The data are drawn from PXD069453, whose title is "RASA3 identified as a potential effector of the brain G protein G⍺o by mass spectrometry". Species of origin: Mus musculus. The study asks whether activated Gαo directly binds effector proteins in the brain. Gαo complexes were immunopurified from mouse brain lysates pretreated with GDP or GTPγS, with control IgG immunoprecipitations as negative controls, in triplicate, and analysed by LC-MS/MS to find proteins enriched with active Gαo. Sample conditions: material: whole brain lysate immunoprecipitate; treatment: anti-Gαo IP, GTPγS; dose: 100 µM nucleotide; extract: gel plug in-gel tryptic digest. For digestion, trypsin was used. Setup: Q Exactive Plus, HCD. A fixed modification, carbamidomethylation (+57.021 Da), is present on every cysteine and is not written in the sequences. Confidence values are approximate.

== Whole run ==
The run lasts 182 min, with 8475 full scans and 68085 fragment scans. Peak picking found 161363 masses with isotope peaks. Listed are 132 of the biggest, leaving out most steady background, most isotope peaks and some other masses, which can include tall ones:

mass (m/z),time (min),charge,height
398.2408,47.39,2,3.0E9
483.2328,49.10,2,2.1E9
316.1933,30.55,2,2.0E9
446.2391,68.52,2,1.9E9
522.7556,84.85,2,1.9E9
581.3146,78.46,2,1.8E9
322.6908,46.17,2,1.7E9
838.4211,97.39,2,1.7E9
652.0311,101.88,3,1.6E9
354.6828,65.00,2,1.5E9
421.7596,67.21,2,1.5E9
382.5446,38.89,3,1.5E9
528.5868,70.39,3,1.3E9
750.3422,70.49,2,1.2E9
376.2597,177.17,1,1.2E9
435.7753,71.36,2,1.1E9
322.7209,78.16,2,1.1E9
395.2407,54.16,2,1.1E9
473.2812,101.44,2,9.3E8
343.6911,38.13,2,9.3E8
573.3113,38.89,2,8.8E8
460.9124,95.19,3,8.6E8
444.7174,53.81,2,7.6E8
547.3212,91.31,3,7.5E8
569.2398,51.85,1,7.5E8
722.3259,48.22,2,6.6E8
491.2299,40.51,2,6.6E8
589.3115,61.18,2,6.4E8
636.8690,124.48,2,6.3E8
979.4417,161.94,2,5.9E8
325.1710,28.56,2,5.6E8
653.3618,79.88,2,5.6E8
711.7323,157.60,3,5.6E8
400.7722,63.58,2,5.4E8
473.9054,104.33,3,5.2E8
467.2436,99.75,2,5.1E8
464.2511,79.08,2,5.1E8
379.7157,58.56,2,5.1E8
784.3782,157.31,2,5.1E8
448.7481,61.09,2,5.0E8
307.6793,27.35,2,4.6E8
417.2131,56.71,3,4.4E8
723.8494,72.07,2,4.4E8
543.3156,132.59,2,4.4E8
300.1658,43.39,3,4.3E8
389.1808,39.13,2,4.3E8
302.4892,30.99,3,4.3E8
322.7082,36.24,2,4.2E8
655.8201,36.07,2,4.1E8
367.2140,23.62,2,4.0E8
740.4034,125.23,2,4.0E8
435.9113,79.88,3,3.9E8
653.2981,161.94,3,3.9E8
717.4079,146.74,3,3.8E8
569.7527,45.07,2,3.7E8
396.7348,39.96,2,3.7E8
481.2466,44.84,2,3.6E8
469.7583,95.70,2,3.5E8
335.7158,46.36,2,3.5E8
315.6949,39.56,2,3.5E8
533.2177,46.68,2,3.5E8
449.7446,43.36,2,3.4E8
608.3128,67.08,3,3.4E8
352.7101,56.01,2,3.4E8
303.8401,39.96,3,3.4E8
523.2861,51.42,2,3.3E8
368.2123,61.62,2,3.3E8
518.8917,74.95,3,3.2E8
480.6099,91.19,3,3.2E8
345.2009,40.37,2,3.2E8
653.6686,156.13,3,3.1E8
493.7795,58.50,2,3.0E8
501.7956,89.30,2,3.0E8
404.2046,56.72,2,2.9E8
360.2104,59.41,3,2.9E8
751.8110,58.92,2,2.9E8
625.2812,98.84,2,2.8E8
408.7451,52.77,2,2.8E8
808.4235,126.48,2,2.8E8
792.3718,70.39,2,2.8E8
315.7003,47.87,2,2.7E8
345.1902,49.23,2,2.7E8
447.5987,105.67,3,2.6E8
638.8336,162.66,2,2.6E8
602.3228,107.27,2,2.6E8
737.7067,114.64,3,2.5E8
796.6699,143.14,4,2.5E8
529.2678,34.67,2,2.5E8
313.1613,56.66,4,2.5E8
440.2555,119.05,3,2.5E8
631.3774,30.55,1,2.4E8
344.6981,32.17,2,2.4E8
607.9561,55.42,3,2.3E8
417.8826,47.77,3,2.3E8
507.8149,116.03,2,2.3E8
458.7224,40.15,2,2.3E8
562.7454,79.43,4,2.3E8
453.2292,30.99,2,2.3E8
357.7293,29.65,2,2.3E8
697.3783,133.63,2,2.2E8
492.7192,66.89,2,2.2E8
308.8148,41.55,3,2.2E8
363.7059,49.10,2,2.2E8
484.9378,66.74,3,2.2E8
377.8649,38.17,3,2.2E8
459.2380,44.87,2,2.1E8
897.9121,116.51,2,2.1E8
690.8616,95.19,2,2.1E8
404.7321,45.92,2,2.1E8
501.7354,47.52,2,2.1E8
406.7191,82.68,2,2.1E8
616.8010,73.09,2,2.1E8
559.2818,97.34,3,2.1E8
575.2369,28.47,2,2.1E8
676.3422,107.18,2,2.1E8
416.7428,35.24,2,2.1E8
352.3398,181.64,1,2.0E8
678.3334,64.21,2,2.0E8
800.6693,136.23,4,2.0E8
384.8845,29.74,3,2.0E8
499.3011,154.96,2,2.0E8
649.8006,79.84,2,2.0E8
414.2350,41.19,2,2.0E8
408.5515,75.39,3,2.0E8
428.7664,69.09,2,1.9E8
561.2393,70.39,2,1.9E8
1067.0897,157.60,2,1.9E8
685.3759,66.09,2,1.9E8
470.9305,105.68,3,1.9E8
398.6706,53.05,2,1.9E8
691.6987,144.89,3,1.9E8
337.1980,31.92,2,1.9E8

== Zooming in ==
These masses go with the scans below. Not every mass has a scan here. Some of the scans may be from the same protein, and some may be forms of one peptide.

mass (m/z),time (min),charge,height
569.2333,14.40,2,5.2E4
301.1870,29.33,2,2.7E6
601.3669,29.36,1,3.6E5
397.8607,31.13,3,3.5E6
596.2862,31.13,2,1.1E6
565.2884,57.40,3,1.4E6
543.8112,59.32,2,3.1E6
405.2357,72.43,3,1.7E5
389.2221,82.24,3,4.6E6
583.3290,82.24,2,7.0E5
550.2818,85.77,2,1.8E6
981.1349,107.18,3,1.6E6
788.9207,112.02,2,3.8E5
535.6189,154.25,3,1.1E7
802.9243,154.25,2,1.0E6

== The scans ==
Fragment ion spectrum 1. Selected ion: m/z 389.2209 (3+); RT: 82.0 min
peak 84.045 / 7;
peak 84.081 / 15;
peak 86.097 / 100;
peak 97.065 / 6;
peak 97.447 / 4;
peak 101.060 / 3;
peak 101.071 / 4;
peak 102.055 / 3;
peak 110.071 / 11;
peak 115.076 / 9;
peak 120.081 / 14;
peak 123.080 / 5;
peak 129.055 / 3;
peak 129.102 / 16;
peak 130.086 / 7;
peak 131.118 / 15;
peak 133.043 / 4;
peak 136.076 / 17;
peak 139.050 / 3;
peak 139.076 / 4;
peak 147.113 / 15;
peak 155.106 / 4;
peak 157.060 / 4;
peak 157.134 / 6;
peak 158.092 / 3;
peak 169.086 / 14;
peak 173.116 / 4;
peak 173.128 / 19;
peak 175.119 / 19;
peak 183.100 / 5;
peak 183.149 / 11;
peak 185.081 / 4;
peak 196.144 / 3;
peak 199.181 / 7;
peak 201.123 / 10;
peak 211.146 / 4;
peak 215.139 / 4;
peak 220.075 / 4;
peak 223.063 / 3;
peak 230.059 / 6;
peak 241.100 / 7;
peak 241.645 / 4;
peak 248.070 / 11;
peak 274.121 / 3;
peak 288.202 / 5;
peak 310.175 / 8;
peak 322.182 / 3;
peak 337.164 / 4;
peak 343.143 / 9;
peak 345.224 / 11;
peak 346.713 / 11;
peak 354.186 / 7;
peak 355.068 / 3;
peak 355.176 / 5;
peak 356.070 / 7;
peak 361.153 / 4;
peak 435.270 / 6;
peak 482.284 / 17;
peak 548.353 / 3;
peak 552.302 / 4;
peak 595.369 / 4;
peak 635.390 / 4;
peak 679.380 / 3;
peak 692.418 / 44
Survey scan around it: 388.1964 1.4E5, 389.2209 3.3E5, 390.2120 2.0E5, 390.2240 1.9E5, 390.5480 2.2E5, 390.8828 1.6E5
Peaks accounted for: 86.097 L/I immonium, 110.071 H immonium, 133.043 C(cam) immonium, 158.092 y1-NH3, 173.116 y3²⁺, 173.128 int. SI-CO, 175.119 y1, 183.149 int. IP-CO, 201.123 int. SI, 211.146 int. IP, 220.075 int. CS-CO, 230.059 int. CS-H2O, 241.645 y4²⁺, 248.070 int. CS, 274.121 b2, 288.202 y2, 343.143 b3-H2O, 345.224 y3, 346.713 y6²⁺, 361.153 b3, 482.284 y4, 595.369 y5, 692.418 y6
Candidates, best first:
- LCSIPIHGIR - 99%
Protein: Inositol monophosphatase 1 (Impa1, O55023)

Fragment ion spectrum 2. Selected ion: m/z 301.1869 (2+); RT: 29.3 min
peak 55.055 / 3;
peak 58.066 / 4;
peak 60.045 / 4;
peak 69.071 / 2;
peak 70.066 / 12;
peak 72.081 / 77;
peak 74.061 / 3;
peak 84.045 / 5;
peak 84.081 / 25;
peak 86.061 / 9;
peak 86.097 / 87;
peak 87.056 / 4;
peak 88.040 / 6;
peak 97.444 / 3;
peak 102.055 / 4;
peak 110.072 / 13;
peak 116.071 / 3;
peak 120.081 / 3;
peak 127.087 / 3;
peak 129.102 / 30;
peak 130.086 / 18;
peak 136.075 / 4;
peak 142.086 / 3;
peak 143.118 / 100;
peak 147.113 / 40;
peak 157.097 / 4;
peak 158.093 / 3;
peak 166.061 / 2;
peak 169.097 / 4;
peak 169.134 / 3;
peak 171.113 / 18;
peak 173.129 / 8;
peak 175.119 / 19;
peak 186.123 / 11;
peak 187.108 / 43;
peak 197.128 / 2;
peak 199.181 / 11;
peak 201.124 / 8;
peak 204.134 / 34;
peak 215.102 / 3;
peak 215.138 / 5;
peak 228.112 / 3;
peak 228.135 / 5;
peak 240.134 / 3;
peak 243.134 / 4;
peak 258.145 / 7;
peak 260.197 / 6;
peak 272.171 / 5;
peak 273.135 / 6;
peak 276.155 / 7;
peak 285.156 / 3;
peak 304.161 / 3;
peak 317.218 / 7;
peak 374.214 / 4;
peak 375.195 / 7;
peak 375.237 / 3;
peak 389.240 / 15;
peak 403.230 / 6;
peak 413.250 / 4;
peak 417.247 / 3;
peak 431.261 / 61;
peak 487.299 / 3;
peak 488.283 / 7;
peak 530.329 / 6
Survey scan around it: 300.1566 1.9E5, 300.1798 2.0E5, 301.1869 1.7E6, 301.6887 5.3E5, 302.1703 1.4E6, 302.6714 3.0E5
Peaks accounted for: 72.081 V immonium, 84.081 K-NH3 immonium, 86.097 L/I immonium, 129.102 y1-H2O, 130.086 y1-NH3, 143.118 a2, 147.113 y1, 157.097 int. VG, 171.113 b2, 186.123 y2-H2O, 187.108 y2-NH3, 204.134 y2, 228.135 b3, 285.156 b4, 317.218 y3, 431.261 y5, 530.329 y6
Candidates, best first:
- AVGGLGK - 85%
Protein: Dermcidin (DCD, P81605, Homo sapiens), a common contaminant

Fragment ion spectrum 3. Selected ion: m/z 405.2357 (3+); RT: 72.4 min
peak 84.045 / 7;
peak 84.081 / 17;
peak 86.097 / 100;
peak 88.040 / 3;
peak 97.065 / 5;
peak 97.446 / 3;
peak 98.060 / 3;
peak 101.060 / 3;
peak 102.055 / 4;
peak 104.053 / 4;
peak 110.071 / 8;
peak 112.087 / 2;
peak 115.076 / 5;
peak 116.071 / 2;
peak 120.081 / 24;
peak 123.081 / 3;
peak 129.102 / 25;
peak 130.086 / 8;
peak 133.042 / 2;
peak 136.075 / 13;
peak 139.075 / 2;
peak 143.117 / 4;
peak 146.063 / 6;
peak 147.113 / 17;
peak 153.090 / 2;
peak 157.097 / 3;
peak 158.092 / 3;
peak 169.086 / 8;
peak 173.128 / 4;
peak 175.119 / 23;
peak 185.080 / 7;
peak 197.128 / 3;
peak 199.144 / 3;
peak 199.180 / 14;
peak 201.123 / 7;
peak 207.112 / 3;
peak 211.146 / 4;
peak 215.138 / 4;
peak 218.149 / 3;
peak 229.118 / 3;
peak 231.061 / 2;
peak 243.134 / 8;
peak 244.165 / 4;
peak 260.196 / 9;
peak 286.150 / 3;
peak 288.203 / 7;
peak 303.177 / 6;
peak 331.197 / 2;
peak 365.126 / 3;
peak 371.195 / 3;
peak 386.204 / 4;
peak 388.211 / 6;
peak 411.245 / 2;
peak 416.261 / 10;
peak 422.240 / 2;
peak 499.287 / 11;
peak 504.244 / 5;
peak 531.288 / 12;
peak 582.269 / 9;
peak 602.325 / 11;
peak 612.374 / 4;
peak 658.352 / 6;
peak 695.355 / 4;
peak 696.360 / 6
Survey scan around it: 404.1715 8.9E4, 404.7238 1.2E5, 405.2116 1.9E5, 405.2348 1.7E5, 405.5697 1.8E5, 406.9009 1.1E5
Peaks accounted for: 84.045 E-H2O immonium, 84.081 K-NH3 immonium, 86.097 L/I immonium, 88.040 D immonium, 102.055 E immonium, 112.087 R-NH3 immonium, 120.081 b2-H2O²⁺, 158.092 y1-NH3, 175.119 y1, 201.123 int. DI-CO, 215.138 int. EL-CO, 229.118 int. DI, 243.134 int. EL, 286.150 y2-NH3, 303.177 y2, 371.195 int. QEL, 386.204 b3, 416.261 y3, 499.287 b4, 531.288 y4, 602.325 y5, 612.374 b5
Candidates, best first:
- KQELLADIQR - 99%
Protein: Cytohesin-1 (Cyth1, Q9QX11)

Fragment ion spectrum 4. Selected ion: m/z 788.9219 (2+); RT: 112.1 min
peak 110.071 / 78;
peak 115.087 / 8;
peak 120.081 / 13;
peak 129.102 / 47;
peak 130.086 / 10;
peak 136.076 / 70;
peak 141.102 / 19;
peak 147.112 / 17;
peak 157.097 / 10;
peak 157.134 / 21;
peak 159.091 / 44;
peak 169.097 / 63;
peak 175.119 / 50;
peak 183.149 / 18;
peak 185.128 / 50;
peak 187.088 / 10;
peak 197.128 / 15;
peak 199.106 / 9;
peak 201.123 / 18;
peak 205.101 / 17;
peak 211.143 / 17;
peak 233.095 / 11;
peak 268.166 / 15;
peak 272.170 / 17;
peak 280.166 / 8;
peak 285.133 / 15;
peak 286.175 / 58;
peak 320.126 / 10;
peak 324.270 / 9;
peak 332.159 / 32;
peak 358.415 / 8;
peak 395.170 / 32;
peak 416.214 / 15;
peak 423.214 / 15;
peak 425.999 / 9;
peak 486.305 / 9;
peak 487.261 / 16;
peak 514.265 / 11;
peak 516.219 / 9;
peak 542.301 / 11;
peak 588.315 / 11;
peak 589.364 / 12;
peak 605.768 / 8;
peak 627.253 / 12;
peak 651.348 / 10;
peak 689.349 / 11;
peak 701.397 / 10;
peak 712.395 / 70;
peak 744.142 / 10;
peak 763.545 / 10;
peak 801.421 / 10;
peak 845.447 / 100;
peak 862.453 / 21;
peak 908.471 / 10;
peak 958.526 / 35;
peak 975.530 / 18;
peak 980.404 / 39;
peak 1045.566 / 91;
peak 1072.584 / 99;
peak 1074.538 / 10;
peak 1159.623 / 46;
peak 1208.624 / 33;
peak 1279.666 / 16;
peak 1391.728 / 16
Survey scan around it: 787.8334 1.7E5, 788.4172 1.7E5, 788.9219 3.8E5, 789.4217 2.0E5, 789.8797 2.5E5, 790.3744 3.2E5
Peaks accounted for: 136.076 Y immonium, 175.119 y1, 201.123 b2, 272.170 y2, 280.166 b3-H2O, 332.159 int. PAY, 487.261 y5, 514.265 b5-H2O, 588.315 y6, 701.397 y7, 845.447 y9, 958.526 y10, 1045.566 y11, 1208.624 y12, 1279.666 y13
Candidates, best first:
- LSPAYSLGSLTGASPR - 99%
Protein: Pleckstrin homology-like domain family B member 1 (Phldb1, Q6PDH0)

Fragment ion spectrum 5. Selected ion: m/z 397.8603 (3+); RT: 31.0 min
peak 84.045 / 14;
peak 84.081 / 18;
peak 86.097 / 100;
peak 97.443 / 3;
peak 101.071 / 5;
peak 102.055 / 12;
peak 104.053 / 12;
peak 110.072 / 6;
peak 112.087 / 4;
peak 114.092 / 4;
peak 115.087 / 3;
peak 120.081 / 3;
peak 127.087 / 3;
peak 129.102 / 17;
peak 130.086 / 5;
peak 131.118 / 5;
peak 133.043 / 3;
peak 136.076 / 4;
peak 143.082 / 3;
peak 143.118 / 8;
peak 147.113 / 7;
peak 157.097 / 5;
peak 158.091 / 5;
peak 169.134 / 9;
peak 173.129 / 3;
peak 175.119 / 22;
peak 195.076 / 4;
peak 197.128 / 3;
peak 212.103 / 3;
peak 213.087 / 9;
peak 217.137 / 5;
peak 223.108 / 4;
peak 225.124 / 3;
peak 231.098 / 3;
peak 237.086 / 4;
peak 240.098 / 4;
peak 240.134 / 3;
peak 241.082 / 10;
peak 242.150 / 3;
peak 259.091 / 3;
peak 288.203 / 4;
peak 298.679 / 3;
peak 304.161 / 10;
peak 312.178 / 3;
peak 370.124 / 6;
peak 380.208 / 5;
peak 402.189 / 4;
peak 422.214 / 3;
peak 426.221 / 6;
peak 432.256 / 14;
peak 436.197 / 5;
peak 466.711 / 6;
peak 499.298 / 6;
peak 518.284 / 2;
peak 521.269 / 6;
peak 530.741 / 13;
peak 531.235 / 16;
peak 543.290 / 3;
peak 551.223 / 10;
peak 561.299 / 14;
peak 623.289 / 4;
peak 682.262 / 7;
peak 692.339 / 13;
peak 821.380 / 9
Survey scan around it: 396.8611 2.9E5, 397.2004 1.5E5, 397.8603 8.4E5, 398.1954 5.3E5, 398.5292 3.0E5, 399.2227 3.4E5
Peaks accounted for: 84.045 E-H2O immonium, 84.081 K-NH3 immonium, 86.097 L/I immonium, 101.071 Q immonium, 102.055 E immonium, 104.053 M immonium, 112.087 R-NH3 immonium, 158.091 y1-NH3, 175.119 y1, 225.124 b2-NH3, 231.098 int. EE-CO, 241.082 int. EE-H2O, 242.150 b2, 259.091 int. EE, 304.161 y2, 402.189 y6-H2O²⁺, 432.256 y3, 436.197 b7-NH3²⁺, 466.711 y7-H2O²⁺, 530.741 y8-H2O²⁺, 531.235 y8-NH3²⁺, 543.290 y4-H2O, 561.299 y4, 692.339 y5, 821.380 y6
Candidates, best first:
- IQEEMEKER - 99%
Protein: Unconventional myosin-VI (Myo6, Q64331)

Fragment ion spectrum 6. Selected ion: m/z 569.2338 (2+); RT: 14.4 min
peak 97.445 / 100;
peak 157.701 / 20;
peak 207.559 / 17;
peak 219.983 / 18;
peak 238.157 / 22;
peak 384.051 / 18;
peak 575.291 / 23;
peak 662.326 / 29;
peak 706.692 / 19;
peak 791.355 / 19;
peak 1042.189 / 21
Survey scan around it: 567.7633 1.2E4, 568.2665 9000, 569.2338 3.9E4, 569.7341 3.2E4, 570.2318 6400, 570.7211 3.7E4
Peaks accounted for: 575.291 y6, 662.326 y7, 791.355 y8
Candidates, best first:
- CGEESGGASQR - 90%
Protein: Pleckstrin homology-like domain family B member 1 (Phldb1, Q6PDH0)

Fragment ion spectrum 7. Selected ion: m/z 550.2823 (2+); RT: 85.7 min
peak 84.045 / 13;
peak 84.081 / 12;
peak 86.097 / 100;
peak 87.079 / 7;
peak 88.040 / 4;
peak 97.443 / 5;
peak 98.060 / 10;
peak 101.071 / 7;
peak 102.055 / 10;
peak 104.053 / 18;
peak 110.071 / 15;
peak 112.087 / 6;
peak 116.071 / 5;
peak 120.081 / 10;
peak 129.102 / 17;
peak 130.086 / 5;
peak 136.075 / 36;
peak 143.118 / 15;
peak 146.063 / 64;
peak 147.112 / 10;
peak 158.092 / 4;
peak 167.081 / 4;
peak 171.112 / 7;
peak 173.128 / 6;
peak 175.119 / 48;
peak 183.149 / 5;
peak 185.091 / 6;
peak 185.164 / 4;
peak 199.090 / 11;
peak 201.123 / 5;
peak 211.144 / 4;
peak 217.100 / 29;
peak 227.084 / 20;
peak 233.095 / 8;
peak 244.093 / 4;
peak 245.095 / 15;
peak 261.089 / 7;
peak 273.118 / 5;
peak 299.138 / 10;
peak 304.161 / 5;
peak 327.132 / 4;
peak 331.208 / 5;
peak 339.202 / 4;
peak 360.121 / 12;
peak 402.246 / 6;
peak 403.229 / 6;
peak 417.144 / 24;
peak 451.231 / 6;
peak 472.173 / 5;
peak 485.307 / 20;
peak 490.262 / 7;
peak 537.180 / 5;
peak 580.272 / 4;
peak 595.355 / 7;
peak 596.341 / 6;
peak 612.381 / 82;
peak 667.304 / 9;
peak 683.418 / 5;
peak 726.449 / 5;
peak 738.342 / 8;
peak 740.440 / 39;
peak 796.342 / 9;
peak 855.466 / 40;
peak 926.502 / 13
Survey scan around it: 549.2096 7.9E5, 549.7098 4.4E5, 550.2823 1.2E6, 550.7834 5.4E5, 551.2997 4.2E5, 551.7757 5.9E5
Peaks accounted for: 86.097 L/I immonium, 88.040 D immonium, 104.053 M immonium, 112.087 R-NH3 immonium, 146.063 a1, 158.092 y1-NH3, 175.119 y1, 183.149 int. PL-CO, 211.144 int. PL, 217.100 a2, 227.084 b2-H2O, 244.093 int. ADG, 245.095 b2, 331.208 y3, 339.202 int. GAPL, 360.121 b3, 402.246 y4, 417.144 b4, 595.355 y6-NH3, 612.381 y6, 683.418 y7, 740.440 y8, 855.466 y9, 926.502 y10
Candidates, best first:
- (+26)-M(ox)ADGAPLAGVR - 90%
Protein: Synaptic vesicle glycoprotein 2A (Sv2a, Q9JIS5)

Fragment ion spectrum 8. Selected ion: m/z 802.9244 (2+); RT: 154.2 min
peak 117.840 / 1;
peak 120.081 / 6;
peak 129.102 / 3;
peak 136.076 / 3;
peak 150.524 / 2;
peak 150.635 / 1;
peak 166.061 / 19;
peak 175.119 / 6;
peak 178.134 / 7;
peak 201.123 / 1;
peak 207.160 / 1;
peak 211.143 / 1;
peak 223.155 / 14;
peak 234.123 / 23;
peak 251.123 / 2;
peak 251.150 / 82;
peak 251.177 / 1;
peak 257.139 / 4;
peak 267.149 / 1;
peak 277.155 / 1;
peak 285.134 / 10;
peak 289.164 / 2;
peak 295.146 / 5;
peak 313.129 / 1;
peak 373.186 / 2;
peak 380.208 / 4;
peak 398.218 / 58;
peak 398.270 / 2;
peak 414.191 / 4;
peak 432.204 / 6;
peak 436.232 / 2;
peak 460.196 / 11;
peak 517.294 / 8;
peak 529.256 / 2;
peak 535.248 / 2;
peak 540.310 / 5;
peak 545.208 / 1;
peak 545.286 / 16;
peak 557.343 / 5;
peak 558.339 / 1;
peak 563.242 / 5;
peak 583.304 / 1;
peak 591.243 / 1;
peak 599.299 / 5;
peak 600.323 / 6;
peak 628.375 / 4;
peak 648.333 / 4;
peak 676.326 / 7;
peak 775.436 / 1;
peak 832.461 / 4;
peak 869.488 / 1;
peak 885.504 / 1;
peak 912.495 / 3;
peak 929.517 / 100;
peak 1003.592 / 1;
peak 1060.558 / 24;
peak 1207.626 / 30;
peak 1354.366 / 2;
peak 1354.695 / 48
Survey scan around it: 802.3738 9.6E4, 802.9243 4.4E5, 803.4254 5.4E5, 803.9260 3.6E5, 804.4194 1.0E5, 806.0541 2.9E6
Peaks accounted for: 120.081 F immonium, 175.119 y1, 211.143 int. PL, 223.155 a2, 251.150 b2, 257.139 int. HF-CO, 267.149 int. FF-CO, 285.134 int. HF, 295.146 int. FF, 373.186 int. PGFA, 380.208 b3-H2O, 398.218 b3, 432.204 int. HFF, 517.294 a4, 540.310 y5-NH3, 545.286 b4, 557.343 y5, 563.242 int. HFFM, 628.375 y6, 648.333 a5, 676.326 b5, 832.461 y8, 912.495 y9-NH3, 929.517 y9, 1060.558 y10, 1207.626 y11, 1354.695 y12
Candidates, best first:
- LHFFMPGFAPLTAR - 99%
Protein: Tubulin beta-3 chain (Tubb3, Q9ERD7) (or a close relative)

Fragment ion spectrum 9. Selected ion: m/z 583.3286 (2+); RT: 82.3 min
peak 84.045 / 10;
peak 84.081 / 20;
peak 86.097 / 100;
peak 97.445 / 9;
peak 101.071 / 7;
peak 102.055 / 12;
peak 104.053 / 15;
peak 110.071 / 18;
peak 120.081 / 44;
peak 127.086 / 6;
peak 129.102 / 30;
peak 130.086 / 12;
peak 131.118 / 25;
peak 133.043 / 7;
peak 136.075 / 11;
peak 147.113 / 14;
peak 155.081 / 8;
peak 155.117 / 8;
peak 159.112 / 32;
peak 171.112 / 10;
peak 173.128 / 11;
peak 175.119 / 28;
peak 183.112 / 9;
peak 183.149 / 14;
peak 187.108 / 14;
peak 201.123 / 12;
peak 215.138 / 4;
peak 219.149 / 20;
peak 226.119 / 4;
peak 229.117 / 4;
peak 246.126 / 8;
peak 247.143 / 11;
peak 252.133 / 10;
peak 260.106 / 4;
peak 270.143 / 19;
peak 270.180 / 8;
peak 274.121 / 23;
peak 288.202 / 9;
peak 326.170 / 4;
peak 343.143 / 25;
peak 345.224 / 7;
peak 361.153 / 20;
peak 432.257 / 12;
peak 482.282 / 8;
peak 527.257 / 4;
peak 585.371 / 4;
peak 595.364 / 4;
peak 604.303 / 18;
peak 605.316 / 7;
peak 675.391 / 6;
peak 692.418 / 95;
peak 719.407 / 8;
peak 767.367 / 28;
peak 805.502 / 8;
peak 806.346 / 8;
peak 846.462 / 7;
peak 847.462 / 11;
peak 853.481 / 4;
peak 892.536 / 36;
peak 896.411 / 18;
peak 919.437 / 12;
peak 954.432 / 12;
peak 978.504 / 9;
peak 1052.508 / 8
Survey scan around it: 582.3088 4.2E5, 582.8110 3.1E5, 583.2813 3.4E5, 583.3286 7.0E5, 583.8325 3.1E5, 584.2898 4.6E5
Same neutral mass as scan 1, at another charge and at about the same time. The peaks in common include that scan's b2, b3, y1, y2, y3, y4, y5 and y6.
Peaks accounted for: 86.097 L/I immonium, 110.071 H immonium, 133.043 C(cam) immonium, 175.119 y1, 246.126 a2, 274.121 b2, 288.202 y2, 343.143 b3-H2O, 345.224 y3, 361.153 b3, 482.282 y4, 595.364 y5, 675.391 y6-NH3, 692.418 y6, 805.502 y7, 892.536 y8
Candidates, best first:
- LCSIPIHGIR - 99%
Protein: Inositol monophosphatase 1 (Impa1, O55023)

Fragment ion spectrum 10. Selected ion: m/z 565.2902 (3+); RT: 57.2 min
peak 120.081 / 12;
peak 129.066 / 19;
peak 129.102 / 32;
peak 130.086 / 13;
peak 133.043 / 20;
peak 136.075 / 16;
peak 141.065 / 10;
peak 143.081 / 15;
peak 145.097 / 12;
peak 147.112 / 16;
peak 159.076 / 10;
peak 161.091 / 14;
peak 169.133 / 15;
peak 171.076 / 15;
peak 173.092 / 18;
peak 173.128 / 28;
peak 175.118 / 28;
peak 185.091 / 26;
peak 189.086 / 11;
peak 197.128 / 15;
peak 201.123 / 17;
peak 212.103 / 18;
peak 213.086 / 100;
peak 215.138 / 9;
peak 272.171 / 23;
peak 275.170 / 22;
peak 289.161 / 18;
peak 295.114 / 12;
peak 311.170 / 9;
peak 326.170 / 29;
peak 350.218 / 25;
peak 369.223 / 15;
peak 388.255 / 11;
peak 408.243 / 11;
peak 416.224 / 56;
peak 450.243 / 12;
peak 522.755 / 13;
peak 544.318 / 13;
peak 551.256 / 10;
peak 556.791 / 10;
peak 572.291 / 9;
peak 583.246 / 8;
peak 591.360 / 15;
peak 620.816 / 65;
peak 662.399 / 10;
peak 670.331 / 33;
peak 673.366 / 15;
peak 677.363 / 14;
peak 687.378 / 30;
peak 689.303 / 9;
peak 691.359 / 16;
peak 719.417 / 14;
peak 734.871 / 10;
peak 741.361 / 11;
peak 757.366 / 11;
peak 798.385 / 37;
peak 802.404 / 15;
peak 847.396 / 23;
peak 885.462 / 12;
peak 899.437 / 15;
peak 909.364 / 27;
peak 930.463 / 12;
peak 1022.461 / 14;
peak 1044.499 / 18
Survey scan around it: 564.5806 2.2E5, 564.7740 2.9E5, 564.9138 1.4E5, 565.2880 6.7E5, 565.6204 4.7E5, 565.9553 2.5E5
Peaks accounted for: 129.066 b2, 175.118 y1, 311.170 int. PVN, 326.170 int. PDL, 416.224 y4, 522.755 y9²⁺, 544.318 y5, 572.291 y10²⁺, 620.816 y11²⁺, 673.366 y6, 677.363 y12²⁺, 734.871 y13²⁺, 802.404 y7, 930.463 y8, 1044.499 y9
Candidates, best first:
- GAPDLPVNQEEKPGSR - 99%
Protein: Capping protein inhibiting regulator of actin like (Cracdl, E9Q3M9)

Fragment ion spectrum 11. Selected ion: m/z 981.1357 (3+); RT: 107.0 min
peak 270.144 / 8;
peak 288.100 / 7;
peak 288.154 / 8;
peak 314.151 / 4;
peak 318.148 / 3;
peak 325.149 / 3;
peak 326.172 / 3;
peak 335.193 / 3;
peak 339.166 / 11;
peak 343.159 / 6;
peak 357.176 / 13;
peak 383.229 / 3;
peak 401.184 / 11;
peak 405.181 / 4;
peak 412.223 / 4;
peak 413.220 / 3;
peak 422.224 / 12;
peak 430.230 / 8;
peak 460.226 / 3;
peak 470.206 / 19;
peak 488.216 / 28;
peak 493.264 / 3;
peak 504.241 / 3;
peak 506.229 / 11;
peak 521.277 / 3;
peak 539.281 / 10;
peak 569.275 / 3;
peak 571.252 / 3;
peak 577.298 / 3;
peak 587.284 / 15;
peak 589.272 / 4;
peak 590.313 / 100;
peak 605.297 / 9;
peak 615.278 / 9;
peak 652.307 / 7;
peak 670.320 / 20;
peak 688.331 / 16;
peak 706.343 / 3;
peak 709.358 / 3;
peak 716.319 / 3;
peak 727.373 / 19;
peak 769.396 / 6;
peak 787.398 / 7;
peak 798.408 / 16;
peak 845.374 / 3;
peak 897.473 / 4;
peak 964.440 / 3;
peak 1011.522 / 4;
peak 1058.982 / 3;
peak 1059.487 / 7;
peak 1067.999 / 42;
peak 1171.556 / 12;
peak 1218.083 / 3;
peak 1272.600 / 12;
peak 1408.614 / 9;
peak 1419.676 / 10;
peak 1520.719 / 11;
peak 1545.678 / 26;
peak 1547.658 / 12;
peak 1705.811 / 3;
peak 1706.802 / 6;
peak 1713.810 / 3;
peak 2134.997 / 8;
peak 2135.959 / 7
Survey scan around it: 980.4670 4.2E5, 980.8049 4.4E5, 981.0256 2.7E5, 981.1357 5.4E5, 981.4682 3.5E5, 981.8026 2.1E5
Peaks accounted for: none
Candidates, best first: unknown

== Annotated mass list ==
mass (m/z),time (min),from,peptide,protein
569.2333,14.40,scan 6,CGEESGGASQR,Phldb1
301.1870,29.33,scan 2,AVGGLGK,"DCD of Homo sapiens, a contaminant"
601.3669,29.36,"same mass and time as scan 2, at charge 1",AVGGLGK,"DCD of Homo sapiens, a contaminant"
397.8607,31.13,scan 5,IQEEMEKER,Myo6
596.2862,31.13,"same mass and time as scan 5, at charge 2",IQEEMEKER,Myo6
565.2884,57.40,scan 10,GAPDLPVNQEEKPGSR,Cracdl
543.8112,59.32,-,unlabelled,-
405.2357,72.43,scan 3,KQELLADIQR,Cyth1
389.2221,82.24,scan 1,LCSIPIHGIR,Impa1
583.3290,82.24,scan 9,LCSIPIHGIR,Impa1
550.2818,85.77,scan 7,(+26)-M(ox)ADGAPLAGVR,Sv2a
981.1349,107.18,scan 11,unlabelled,-
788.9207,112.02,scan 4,LSPAYSLGSLTGASPR,Phldb1
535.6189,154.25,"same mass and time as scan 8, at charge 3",LHFFMPGFAPLTAR,Tubb3 (or a close relative)
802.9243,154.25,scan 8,LHFFMPGFAPLTAR,Tubb3 (or a close relative)

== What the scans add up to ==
- Scans 4 and 6: 2 peptides of Pleckstrin homology-like domain family B member 1 (Phldb1, Q6PDH0). These scans cover residues 540-555 and 669-679 of its 1371 residues.